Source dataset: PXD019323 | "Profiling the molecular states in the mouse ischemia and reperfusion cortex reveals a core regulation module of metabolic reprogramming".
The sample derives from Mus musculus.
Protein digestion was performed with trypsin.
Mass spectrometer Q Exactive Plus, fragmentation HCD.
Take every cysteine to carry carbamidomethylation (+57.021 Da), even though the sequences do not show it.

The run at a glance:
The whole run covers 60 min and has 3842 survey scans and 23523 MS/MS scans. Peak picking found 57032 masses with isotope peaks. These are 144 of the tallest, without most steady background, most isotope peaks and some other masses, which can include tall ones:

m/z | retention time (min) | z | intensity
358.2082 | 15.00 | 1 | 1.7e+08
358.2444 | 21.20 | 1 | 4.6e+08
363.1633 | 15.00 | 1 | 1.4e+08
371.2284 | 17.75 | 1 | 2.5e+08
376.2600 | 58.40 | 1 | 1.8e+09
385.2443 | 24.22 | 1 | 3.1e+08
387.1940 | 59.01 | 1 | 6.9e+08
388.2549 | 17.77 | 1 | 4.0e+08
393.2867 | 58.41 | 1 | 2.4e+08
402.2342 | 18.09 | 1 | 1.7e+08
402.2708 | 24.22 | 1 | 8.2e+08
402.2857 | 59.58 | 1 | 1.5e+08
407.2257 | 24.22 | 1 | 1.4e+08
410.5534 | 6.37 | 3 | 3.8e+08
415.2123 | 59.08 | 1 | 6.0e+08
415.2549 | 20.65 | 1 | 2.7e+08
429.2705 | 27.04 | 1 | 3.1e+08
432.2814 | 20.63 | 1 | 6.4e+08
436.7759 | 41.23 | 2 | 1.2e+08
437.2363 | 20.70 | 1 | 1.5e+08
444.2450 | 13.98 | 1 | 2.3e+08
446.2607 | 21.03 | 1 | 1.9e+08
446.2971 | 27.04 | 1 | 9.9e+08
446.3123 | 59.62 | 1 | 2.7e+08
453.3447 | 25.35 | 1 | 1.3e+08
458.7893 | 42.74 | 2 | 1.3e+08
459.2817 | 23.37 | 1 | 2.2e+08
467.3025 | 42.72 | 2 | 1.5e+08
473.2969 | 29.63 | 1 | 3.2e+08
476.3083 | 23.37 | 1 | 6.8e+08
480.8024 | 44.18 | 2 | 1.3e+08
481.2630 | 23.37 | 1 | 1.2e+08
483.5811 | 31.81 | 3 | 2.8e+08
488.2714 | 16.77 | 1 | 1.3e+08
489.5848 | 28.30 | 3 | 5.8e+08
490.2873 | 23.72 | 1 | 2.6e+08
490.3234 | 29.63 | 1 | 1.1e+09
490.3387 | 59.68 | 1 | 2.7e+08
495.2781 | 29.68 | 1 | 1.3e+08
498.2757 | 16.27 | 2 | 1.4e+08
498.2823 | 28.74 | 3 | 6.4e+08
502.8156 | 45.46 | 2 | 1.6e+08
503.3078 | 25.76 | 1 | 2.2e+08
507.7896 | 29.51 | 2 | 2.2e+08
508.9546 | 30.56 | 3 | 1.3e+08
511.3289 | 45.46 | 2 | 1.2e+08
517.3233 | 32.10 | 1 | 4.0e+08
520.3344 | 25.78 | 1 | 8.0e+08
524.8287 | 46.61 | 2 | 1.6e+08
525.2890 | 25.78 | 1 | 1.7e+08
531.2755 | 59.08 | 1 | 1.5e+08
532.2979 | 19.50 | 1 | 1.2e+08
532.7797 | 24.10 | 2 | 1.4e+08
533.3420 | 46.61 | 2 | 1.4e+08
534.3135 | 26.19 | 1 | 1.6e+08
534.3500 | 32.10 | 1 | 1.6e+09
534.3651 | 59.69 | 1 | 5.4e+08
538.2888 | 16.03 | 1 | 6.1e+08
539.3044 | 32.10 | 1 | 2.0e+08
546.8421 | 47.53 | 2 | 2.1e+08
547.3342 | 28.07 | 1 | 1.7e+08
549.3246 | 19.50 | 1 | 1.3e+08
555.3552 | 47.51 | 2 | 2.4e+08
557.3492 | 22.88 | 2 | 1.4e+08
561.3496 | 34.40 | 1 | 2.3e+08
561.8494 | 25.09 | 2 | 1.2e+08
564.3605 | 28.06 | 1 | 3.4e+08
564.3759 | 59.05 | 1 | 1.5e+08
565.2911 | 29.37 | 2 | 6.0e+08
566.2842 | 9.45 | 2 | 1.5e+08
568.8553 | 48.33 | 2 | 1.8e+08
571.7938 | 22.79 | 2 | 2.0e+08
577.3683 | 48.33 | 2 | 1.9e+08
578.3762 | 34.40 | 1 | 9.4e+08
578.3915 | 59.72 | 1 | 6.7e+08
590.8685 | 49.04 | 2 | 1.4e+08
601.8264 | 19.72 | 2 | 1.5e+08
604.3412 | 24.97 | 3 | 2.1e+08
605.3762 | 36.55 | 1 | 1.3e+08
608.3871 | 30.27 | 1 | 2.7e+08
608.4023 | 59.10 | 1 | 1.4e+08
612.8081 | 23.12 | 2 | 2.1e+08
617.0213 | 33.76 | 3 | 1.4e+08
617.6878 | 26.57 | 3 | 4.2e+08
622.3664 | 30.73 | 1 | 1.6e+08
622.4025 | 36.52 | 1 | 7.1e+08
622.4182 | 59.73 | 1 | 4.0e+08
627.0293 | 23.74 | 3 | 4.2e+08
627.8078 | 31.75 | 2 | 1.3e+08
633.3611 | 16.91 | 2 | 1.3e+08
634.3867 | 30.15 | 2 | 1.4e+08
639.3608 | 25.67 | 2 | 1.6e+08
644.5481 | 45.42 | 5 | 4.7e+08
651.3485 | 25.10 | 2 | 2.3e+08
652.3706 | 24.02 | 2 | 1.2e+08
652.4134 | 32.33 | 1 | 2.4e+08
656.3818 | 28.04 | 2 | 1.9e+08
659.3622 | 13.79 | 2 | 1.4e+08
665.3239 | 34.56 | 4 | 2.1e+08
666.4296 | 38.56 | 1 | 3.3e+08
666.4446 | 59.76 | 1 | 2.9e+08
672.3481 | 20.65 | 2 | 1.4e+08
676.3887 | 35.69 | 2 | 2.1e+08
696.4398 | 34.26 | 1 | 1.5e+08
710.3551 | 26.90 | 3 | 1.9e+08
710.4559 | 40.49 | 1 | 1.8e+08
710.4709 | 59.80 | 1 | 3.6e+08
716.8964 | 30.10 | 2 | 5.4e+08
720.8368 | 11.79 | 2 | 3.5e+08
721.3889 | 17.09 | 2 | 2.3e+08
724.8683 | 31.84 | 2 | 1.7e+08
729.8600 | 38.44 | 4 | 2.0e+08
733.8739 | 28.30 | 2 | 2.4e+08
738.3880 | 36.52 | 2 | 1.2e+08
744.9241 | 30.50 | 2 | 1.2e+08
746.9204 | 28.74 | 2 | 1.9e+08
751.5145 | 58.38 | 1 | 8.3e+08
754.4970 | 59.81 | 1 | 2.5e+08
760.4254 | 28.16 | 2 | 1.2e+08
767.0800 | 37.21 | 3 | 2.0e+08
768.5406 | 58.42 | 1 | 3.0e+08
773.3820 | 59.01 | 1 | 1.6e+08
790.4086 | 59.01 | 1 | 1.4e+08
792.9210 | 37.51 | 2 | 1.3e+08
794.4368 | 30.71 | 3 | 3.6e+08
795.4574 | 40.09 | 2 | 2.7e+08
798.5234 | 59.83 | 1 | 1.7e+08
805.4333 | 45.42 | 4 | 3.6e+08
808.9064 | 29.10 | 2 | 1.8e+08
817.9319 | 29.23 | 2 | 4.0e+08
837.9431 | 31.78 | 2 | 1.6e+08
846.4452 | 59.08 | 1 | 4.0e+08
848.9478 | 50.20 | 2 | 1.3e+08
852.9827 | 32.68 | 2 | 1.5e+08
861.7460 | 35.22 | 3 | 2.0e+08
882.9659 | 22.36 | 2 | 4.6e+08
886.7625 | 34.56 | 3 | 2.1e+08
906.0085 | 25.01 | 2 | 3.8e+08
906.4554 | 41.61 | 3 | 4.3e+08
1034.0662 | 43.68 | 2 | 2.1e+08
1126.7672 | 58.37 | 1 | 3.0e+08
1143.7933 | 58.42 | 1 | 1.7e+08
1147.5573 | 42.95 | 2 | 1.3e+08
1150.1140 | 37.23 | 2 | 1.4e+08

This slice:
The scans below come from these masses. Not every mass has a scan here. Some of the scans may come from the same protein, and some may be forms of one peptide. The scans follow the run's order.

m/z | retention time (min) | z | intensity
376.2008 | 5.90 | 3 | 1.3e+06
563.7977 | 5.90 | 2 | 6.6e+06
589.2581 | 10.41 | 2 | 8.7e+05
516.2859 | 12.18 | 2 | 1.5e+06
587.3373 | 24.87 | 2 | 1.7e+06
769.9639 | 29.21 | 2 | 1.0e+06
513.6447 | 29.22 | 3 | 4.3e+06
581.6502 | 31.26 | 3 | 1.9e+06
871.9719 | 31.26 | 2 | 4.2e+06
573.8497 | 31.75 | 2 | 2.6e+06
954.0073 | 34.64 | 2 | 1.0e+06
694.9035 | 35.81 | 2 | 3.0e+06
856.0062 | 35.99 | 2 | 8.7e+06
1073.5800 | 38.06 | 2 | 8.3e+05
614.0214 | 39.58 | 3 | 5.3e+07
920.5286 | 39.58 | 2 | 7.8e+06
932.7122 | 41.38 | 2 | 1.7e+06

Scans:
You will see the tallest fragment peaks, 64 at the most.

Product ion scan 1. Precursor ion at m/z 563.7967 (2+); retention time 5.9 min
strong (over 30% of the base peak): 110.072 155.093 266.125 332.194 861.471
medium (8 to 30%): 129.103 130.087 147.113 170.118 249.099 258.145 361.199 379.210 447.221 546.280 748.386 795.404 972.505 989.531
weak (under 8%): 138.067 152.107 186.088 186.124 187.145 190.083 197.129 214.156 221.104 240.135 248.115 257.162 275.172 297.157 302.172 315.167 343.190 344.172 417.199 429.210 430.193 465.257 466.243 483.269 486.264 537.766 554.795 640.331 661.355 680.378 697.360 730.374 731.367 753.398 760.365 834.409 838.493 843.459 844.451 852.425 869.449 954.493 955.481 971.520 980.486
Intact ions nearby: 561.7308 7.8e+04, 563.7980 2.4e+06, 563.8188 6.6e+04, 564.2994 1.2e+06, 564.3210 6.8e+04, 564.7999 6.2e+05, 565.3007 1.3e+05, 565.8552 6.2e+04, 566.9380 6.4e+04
Candidate: HQLSK(hib)DGQK (prob. 90%)
Protein: Mitochondrial glutamate carrier 1 (Slc25a22, Q9D6M3)
Matched peaks: 147.113 = y1 +K; 275.172 = y2 +Q; 332.194 = y3 +G; 447.221 = y4 +D; 661.355 = y5 +K(hib); 748.386 = y6 +S; 861.471 = y7 +L; 989.531 = y8 +Q; 266.125 = b2 +HQ; 379.210 = b3 +L; 466.243 = b4 +S; 680.378 = b5 +K(hib); 795.404 = b6 +D; 852.425 = b7 +G; 980.486 = b8 +Q; 129.103 = y1-H2O; 130.087 = y1-NH3; 257.162 = y2-H2O; 258.145 = y2-NH3; 315.167 = y3-NH3; 429.210 = y4-H2O; 430.193 = y4-NH3; 730.374 = y6-H2O; 731.367 = y6-NH3; 843.459 = y7-H2O; 844.451 = y7-NH3; 971.520 = y8-H2O; 972.505 = y8-NH3; 486.264 = y8-H2O(2+); 248.115 = b2-H2O; 249.099 = b2-NH3; 361.199 = b3-H2O; 834.409 = b7-H2O; 554.795 = p-H2O(2+); 186.088 = int. GQ; 302.172 = int. SK(hib); 417.199 = int. SK(hib)D; 110.072 = Imm-H

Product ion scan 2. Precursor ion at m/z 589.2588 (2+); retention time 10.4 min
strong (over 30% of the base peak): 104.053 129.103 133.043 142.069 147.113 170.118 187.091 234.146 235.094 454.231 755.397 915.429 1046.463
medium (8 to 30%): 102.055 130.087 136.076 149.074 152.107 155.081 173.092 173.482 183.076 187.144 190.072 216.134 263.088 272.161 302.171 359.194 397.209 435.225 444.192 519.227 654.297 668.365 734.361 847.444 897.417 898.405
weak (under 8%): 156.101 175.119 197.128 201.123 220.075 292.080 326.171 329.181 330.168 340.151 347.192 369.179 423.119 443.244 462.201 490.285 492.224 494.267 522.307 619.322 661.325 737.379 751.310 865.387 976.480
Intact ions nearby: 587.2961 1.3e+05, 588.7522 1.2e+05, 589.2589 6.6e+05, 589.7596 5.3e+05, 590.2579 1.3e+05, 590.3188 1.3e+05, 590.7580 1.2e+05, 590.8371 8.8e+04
Candidate: MMCSK(hib)GYSK (prob. 90%)
Protein: 3-hydroxyisobutyrate dehydrogenase, mitochondrial (Hibadh, Q99L13)
Matched peaks: 147.113 = y1 +K; 234.146 = y2 +S; 397.209 = y3 +Y; 454.231 = y4 +G; 668.365 = y5 +K(hib); 755.397 = y6 +S; 915.429 = y7 +C; 1046.463 = y8 +M; 263.088 = b2 +MM; 423.119 = b3 +C; 129.103 = y1-H2O; 130.087 = y1-NH3; 216.134 = y2-H2O; 326.171 = y5-NH3(2+); 737.379 = y6-H2O; 897.417 = y7-H2O; 898.405 = y7-NH3; 235.094 = a2; 272.161 = int. K(hib)G; 292.080 = int. MC; 302.171 = int. SK(hib); 359.194 = int. SK(hib)G; 435.225 = int. K(hib)GY; 444.192 = int. CSK(hib)-H2O; 462.201 = int. CSK(hib); 519.227 = int. CSK(hib)G; 104.053 = Imm-M; 133.043 = Imm-C(cam); 136.076 = Imm-Y

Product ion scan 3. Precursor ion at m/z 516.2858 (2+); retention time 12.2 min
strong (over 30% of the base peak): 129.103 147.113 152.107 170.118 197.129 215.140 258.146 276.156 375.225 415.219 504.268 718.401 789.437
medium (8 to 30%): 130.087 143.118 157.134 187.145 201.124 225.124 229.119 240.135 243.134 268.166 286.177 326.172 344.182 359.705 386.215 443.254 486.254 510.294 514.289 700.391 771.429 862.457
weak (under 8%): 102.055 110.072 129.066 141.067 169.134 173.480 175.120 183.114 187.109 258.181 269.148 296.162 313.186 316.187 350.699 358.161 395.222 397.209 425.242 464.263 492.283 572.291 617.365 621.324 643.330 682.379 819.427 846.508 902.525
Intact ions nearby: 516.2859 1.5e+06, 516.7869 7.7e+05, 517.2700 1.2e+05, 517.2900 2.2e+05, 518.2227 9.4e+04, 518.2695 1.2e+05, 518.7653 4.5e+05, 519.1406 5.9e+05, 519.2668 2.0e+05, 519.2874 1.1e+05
Candidate: ELAK(hib)EVEK (prob. 90%)
Protein: 3-hydroxyisobutyrate dehydrogenase, mitochondrial (Hibadh, Q99L13)
Matched peaks: 147.113 = y1 +K; 276.156 = y2 +E; 375.225 = y3 +V; 504.268 = y4 +E; 718.401 = y5 +K(hib); 359.705 = y5(2+); 789.437 = y6 +A; 395.222 = y6(2+); 902.525 = y7 +L; 243.134 = b2 +EL; 129.103 = y1-H2O; 130.087 = y1-NH3; 258.146 = y2-H2O; 486.254 = y4-H2O; 700.391 = y5-H2O; 350.699 = y5-H2O(2+); 771.429 = y6-H2O; 386.215 = y6-H2O(2+); 443.254 = y7-NH3(2+); 225.124 = b2-H2O; 296.162 = b3-H2O; 510.294 = b4-H2O; 102.055 = a1; 215.140 = a2; 286.177 = a3; 201.124 = int. EV-CO; 229.119 = int. EV; 316.187 = int. K(hib)E-CO; 326.172 = int. K(hib)E-H2O; 344.182 = int. K(hib)E; 358.161 = int. EVE; 397.209 = int. AK(hib)E-H2O; 415.219 = int. AK(hib)E; 514.289 = int. AK(hib)EV; 572.291 = int. K(hib)EVE

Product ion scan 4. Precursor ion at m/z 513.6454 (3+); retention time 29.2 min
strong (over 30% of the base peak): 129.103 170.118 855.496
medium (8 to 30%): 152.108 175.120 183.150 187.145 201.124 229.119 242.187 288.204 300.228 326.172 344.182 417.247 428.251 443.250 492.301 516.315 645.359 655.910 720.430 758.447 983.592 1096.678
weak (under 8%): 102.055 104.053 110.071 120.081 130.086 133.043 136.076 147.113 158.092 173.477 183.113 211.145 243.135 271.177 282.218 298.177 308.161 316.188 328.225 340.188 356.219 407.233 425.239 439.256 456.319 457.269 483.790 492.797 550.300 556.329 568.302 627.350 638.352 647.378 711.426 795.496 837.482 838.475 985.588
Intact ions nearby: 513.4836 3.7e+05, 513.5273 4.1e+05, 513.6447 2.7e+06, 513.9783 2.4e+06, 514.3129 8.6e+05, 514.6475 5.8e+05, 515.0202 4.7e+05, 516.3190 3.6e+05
Candidate: VEK(hib)LKPLEVELR (prob. 90%)
Protein: Transmembrane emp24 domain-containing protein 10 (Tmed10, Q9D1D4)
Matched peaks: 175.120 = y1 +R; 288.204 = y2 +L; 417.247 = y3 +E; 516.315 = y4 +V; 645.359 = y5 +E; 758.447 = y6 +L; 855.496 = y7 +P; 428.251 = y7(2+); 983.592 = y8 +K; 492.301 = y8(2+); 1096.678 = y9 +L; 655.910 = y10(2+) +K(hib); 720.430 = y11(2+) +E; 229.119 = b2 +VE; 443.250 = b3 +K(hib); 158.092 = y1-NH3; 271.177 = y2-NH3; 627.350 = y5-H2O; 837.482 = y7-H2O; 838.475 = y7-NH3; 483.790 = y8-NH3(2+); 711.426 = y11-H2O(2+); 425.239 = b3-H2O; 201.124 = a2; 183.150 = int. PL-CO; 211.145 = int. PL; 242.187 = int. LK; 243.135 = int. LE; 300.228 = int. K(hib)L-CO; 316.188 = int. EK(hib)-CO; 326.172 = int. EK(hib)-H2O; 328.225 = int. K(hib)L; 340.188 = int. PLE; 344.182 = int. EK(hib); 439.256 = int. PLEV; 456.319 = int. K(hib)LK; 457.269 = int. EK(hib)L; 568.302 = int. PLEVE; 102.055 = Imm-E

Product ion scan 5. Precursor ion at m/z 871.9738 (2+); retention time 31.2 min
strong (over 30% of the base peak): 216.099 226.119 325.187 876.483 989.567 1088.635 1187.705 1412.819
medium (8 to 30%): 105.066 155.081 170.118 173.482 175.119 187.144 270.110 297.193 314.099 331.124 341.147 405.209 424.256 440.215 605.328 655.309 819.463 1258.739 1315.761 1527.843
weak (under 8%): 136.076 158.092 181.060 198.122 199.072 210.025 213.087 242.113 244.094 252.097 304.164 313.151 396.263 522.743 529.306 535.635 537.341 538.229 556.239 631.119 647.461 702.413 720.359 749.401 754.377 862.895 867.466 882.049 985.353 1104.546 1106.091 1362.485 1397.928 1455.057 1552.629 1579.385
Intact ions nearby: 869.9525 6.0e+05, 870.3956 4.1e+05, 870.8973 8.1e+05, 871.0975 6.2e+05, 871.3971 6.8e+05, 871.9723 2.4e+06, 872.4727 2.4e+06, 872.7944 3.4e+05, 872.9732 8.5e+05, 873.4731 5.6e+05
Candidate: SQDPGAVVLGK(hib)SLTER (prob. 90%)
Protein: Phospholipid-transporting ATPase IA (Atp8a1, P70704)
Matched peaks: 175.119 = y1 +R; 304.164 = y2 +E; 405.209 = y3 +T; 605.328 = y5 +SL; 819.463 = y6 +K(hib); 876.483 = y7 +G; 989.567 = y8 +L; 1088.635 = y9 +V; 1187.705 = y10 +V; 1258.739 = y11 +A; 1315.761 = y12 +G; 1412.819 = y13 +P; 1527.843 = y14 +D; 216.099 = b2 +SQ; 331.124 = b3 +D; 556.239 = b6 +PGA; 655.309 = b7 +V; 754.377 = b8 +V; 867.466 = b9 +L; 158.092 = y1-NH3; 199.072 = b2-NH3; 314.099 = b3-NH3; 538.229 = b6-H2O; 155.081 = int. PG; 213.087 = int. DP; 226.119 = int. PGA; 244.094 = int. QD; 270.110 = int. DPG; 325.187 = int. PGAV; 341.147 = int. QDP; 424.256 = int. PGAVV; 537.341 = int. PGAVVL

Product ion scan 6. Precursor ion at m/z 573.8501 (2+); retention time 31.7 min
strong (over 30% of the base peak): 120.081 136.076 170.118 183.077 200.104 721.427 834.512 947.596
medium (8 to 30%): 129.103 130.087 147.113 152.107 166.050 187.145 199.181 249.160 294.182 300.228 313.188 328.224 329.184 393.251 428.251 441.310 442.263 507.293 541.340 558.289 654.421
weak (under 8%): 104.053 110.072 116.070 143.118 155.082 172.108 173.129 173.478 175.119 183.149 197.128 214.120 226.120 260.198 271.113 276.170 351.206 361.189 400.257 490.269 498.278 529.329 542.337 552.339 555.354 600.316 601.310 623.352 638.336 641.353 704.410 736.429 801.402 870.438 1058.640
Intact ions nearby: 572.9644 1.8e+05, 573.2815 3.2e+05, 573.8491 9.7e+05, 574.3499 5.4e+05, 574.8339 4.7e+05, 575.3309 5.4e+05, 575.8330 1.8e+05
Candidate: AQLLK(hib)NVFK (prob. 90%)
Protein: Phospholipid-transporting ATPase IA (Atp8a1, P70704)
Matched peaks: 147.113 = y1 +K; 294.182 = y2 +F; 393.251 = y3 +V; 507.293 = y4 +N; 721.427 = y5 +K(hib); 834.512 = y6 +L; 947.596 = y7 +L; 200.104 = b2 +AQ; 313.188 = b3 +L; 129.103 = y1-H2O; 130.087 = y1-NH3; 276.170 = y2-H2O; 490.269 = y4-NH3; 183.077 = b2-NH3; 172.108 = a2; 214.120 = int. NV; 300.228 = int. LK(hib)-CO; 328.224 = int. LK(hib); 329.184 = int. K(hib)N; 361.189 = int. NVF; 428.251 = int. K(hib)NV; 441.310 = int. LLK(hib); 541.340 = int. LK(hib)NV; 555.354 = int. LLK(hib)N; 120.081 = Imm-F

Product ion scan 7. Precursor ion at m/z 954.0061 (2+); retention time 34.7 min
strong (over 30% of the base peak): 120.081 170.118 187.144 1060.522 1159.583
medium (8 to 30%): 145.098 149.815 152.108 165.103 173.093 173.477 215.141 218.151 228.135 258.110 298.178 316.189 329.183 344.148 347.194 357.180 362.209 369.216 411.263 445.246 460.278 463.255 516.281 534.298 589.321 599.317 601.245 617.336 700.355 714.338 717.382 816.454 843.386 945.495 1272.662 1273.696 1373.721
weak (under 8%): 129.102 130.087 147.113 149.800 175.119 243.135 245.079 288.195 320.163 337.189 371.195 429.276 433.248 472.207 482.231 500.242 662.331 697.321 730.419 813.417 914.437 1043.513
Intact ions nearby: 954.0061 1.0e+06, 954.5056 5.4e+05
Candidate: TAFK(hib)TLVDEVQELEAK (prob. 90%)
Protein: Phospholipid-transporting ATPase IA (Atp8a1, P70704)
Matched peaks: 147.113 = y1 +K; 218.151 = y2 +A; 347.194 = y3 +E; 460.278 = y4 +L; 589.321 = y5 +E; 717.382 = y6 +Q; 816.454 = y7 +V; 945.495 = y8 +E; 1060.522 = y9 +D; 1159.583 = y10 +V; 1272.662 = y11 +L; 1373.721 = y12 +T; 173.093 = b2 +TA; 320.163 = b3 +F; 534.298 = b4 +K(hib); 129.102 = y1-H2O; 130.087 = y1-NH3; 329.183 = y3-H2O; 700.355 = y6-NH3; 516.281 = b4-H2O; 617.336 = b5-H2O; 730.419 = b6-H2O; 145.098 = a2; 187.144 = int. TL-CO; 215.141 = int. TL; 228.135 = int. VQ; 243.135 = int. EL; 245.079 = int. DE; 258.110 = int. QE; 288.195 = int. K(hib)T-CO; 298.178 = int. K(hib)T-H2O; 316.189 = int. K(hib)T; 344.148 = int. VDE; 357.180 = int. EVQ; 362.209 = int. FK(hib); 371.195 = int. QEL; 433.248 = int. AFK(hib); 445.246 = int. FK(hib)T-H2O; 463.255 = int. FK(hib)T; 472.207 = int. DEVQ; 120.081 = Imm-F

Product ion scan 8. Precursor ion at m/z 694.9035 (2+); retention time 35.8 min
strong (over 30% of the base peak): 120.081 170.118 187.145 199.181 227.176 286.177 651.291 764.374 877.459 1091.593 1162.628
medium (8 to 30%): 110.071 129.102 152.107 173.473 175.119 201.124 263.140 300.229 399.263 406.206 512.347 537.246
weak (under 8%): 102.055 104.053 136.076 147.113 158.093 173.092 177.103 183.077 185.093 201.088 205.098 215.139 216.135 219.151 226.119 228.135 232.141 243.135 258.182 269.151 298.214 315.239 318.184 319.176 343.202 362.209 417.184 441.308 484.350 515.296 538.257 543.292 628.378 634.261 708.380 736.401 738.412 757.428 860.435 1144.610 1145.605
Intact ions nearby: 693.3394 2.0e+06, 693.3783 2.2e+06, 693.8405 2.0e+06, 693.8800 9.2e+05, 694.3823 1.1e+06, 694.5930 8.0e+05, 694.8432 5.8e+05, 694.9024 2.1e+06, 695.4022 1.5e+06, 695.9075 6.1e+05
Candidate: LLAK(hib)ILNMSSGR (prob. 90%)
Protein: 3-hydroxyisobutyrate dehydrogenase, mitochondrial (Hibadh, Q99L13)
Matched peaks: 175.119 = y1 +R; 232.141 = y2 +G; 319.176 = y3 +S; 406.206 = y4 +S; 537.246 = y5 +M; 651.291 = y6 +N; 764.374 = y7 +L; 877.459 = y8 +I; 1091.593 = y9 +K(hib); 1162.628 = y10 +A; 227.176 = b2 +LL; 298.214 = b3 +A; 512.347 = b4 +K(hib); 158.093 = y1-NH3; 634.261 = y6-NH3; 860.435 = y8-NH3; 1144.610 = y10-H2O; 1145.605 = y10-NH3; 199.181 = a2; 484.350 = a4; 228.135 = int. LN; 258.182 = int. AK(hib)-CO; 286.177 = int. AK(hib); 399.263 = int. LAK(hib); 441.308 = int. K(hib)IL; 104.053 = Imm-M

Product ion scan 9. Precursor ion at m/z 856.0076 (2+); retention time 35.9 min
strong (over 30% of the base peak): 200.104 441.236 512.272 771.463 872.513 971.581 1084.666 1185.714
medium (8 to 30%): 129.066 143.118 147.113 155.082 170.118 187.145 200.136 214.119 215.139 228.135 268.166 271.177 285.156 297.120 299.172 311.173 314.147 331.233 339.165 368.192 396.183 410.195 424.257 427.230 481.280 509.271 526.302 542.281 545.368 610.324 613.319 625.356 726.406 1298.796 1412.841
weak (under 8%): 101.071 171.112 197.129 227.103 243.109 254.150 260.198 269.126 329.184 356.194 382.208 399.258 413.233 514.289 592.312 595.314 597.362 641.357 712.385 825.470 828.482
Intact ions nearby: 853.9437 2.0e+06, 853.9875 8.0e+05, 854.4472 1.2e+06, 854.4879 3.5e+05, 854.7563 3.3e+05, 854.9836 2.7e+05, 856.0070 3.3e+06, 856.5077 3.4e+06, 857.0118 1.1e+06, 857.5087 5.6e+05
Candidate: GAAVNLTLVTPEK(hib)AIK (prob. 90%)
Protein: Mitochondrial glutamate carrier 1 (Slc25a22, Q9D6M3) (or a close relative)
Matched peaks: 147.113 = y1 +K; 260.198 = y2 +I; 331.233 = y3 +A; 545.368 = y4 +K(hib); 771.463 = y6 +PE; 872.513 = y7 +T; 971.581 = y8 +V; 1084.666 = y9 +L; 1185.714 = y10 +T; 1298.796 = y11 +L; 1412.841 = y12 +N; 129.066 = b2 +GA; 200.104 = b3 +A; 299.172 = b4 +V; 526.302 = b6 +NL; 726.406 = b14(2+); 509.271 = b6-NH3; 610.324 = b7-NH3; 101.071 = a2; 271.177 = a4; 143.118 = int. AV-CO; 171.112 = int. AV; 187.145 = int. LT-CO; 197.129 = int. LT-H2O; 214.119 = int. VN; 215.139 = int. LT; 227.103 = int. PE; 228.135 = int. NL; 285.156 = int. AVN; 311.173 = int. NLT-H2O; 329.184 = int. NLT; 356.194 = int. AAVN; 441.236 = int. PEK(hib); 512.272 = int. PEK(hib)A; 542.281 = int. TPEK(hib); 625.356 = int. PEK(hib)AI

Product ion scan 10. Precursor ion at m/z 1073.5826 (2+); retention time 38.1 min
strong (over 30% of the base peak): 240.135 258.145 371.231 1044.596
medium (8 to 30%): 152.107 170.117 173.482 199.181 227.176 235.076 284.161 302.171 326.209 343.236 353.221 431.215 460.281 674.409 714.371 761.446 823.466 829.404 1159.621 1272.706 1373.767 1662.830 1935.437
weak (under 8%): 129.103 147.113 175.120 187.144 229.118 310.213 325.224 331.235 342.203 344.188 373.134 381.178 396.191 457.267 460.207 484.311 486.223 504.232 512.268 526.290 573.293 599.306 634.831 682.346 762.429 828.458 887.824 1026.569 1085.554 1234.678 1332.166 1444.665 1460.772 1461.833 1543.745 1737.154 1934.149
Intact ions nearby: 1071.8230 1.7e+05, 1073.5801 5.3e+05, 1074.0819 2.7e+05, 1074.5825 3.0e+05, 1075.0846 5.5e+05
Candidate: GSLLIDSSTIDPSVSK(hib)ELAK (prob. 90%)
Protein: 3-hydroxyisobutyrate dehydrogenase, mitochondrial (Hibadh, Q99L13)
Matched peaks: 147.113 = y1 +K; 331.235 = y3 +LA; 460.281 = y4 +E; 674.409 = y5 +K(hib); 761.446 = y6 +S; 1044.596 = y9 +PSV; 1159.621 = y10 +D; 1272.706 = y11 +I; 1373.767 = y12 +T; 1460.772 = y13 +S; 1662.830 = y15 +DS; 258.145 = b3 +GSL; 371.231 = b4 +L; 484.311 = b5 +I; 129.103 = y1-H2O; 1026.569 = y9-H2O; 240.135 = b3-H2O; 353.221 = b4-H2O; 343.236 = a4; 199.181 = int. LL-CO; 227.176 = int. LL; 229.118 = int. ID; 284.161 = int. PSV; 302.171 = int. SK(hib); 342.203 = int. LID; 431.215 = int. SK(hib)E; 457.267 = int. K(hib)EL; 714.371 = int. PSVSK(hib)E

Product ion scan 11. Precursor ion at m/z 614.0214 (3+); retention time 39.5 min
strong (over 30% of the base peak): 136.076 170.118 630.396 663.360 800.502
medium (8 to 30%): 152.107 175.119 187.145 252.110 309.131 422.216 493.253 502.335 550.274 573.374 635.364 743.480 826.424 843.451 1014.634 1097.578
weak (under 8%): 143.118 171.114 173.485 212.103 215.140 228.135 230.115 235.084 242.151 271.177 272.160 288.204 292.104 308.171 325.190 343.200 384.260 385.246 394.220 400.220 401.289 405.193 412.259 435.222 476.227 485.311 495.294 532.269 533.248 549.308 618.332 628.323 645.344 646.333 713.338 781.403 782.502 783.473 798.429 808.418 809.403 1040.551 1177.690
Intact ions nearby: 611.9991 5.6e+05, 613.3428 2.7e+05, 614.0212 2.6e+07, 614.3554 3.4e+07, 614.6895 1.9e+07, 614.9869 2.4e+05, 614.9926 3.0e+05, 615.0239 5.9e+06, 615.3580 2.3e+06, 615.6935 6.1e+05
Candidate: NHGIAGLYK(hib)GLGATLLR (prob. 90%)
Protein: Mitochondrial glutamate carrier 1 (Slc25a22, Q9D6M3)
Matched peaks: 175.119 = y1 +R; 288.204 = y2 +L; 401.289 = y3 +L; 502.335 = y4 +T; 573.374 = y5 +A; 630.396 = y6 +G; 743.480 = y7 +L; 800.502 = y8 +G; 1014.634 = y9 +K(hib); 1177.690 = y10 +Y; 252.110 = b2 +NH; 309.131 = b3 +G; 422.216 = b4 +I; 493.253 = b5 +A; 550.274 = b6 +G; 663.360 = b7 +L; 826.424 = b8 +Y; 1040.551 = b9 +K(hib); 1097.578 = b10 +G; 271.177 = y2-NH3; 384.260 = y3-NH3; 485.311 = y4-NH3; 783.473 = y8-NH3; 235.084 = b2-NH3; 292.104 = b3-NH3; 405.193 = b4-NH3; 476.227 = b5-NH3; 532.269 = b6-H2O; 533.248 = b6-NH3; 645.344 = b7-H2O; 646.333 = b7-NH3; 808.418 = b8-H2O; 809.403 = b8-NH3; 394.220 = a4; 635.364 = a7; 798.429 = a8; 143.118 = int. GI-CO; 171.114 = int. GI; 187.145 = int. TL-CO; 212.103 = int. GAT-H2O; 215.140 = int. TL; 228.135 = int. GLG; 230.115 = int. GAT; 242.151 = int. GIA; 272.160 = int. K(hib)G; 308.171 = int. HGI; 343.200 = int. LGAT; 385.246 = int. K(hib)GL; 435.222 = int. YK(hib)G; 136.076 = Imm-Y

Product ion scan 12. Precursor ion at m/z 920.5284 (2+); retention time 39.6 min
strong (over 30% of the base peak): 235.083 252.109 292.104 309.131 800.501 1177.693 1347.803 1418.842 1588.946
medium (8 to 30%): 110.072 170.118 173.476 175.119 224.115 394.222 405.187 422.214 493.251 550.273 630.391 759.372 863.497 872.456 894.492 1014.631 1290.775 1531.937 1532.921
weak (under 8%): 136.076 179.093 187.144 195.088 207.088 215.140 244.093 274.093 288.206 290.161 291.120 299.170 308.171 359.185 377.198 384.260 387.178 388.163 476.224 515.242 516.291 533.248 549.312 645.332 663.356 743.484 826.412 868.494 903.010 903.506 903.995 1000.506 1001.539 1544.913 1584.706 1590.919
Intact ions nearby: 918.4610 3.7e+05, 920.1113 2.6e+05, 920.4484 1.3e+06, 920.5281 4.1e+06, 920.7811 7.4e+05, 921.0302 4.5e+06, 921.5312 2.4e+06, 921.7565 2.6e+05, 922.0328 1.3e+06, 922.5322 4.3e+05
The same neutral mass as scan 11, in a different charge state and at about the same time. Recurring here: scan 11's b8, y1, y2, y6, y7, y8, y9 and y10.
Candidate: NHGIAGLYK(hib)GLGATLLR (prob. 90%)
Protein: Mitochondrial glutamate carrier 1 (Slc25a22, Q9D6M3)
Matched peaks: 175.119 = y1 +R; 288.206 = y2 +L; 630.391 = y6; 743.484 = y7 +L; 800.501 = y8 +G; 1014.631 = y9 +K(hib); 1177.693 = y10 +Y; 1290.775 = y11 +L; 1347.803 = y12 +G; 1418.842 = y13 +A; 1531.937 = y14 +I; 1588.946 = y15 +G; 863.497 = y16(2+) +H; 252.109 = b2 +NH; 309.131 = b3 +G; 422.214 = b4 +I; 493.251 = b5 +A; 550.273 = b6 +G; 663.356 = b7 +L; 826.412 = b8 +Y; 384.260 = y3-NH3; 235.083 = b2-NH3; 291.120 = b3-H2O; 292.104 = b3-NH3; 405.187 = b4-NH3; 476.224 = b5-NH3; 533.248 = b6-NH3; 224.115 = a2; 394.222 = a4; 187.144 = int. TL-CO; 195.088 = int. HG; 215.140 = int. TL; 299.170 = int. GIAG; 308.171 = int. HGI; 110.072 = Imm-H; 136.076 = Imm-Y

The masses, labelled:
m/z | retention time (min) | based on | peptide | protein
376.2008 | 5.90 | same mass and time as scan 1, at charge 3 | HQLSK(hib)DGQK | Slc25a22
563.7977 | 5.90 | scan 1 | HQLSK(hib)DGQK | Slc25a22
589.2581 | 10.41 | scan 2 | MMCSK(hib)GYSK | Hibadh
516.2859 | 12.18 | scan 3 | ELAK(hib)EVEK | Hibadh
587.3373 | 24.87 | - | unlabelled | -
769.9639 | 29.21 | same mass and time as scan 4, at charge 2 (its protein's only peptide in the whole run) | VEK(hib)LKPLEVELR | Tmed10 (rests on one peptide)
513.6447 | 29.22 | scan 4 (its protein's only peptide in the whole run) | VEK(hib)LKPLEVELR | Tmed10 (rests on one peptide)
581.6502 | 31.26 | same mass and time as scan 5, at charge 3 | SQDPGAVVLGK(hib)SLTER | Atp8a1
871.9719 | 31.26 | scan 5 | SQDPGAVVLGK(hib)SLTER | Atp8a1
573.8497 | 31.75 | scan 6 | AQLLK(hib)NVFK | Atp8a1
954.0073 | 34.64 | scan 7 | TAFK(hib)TLVDEVQELEAK | Atp8a1
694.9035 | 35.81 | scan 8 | LLAK(hib)ILNMSSGR | Hibadh
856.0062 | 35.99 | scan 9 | GAAVNLTLVTPEK(hib)AIK | Slc25a22 (or a close relative)
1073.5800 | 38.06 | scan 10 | GSLLIDSSTIDPSVSK(hib)ELAK | Hibadh
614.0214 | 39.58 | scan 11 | NHGIAGLYK(hib)GLGATLLR | Slc25a22
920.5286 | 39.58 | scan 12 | NHGIAGLYK(hib)GLGATLLR | Slc25a22
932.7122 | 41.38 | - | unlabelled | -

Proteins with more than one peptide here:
- Scans 1, 9, 11 and 12: 3 peptides of Mitochondrial glutamate carrier 1 (Slc25a22, Q9D6M3). These scans cover residues 68-83, 92-100 and 180-196 of its 323 residues. 1 of the peptides could also come from a close relative.
- Scans 2, 3, 8 and 10: 4 peptides of 3-hydroxyisobutyrate dehydrogenase, mitochondrial (Hibadh, Q99L13). These scans cover residues 125-148, 238-249 and 311-319 of its 335 residues.
- Scans 5, 6 and 7: 3 peptides of Phospholipid-transporting ATPase IA (Atp8a1, P70704). These scans cover residues 1075-1115 of its 1164 residues.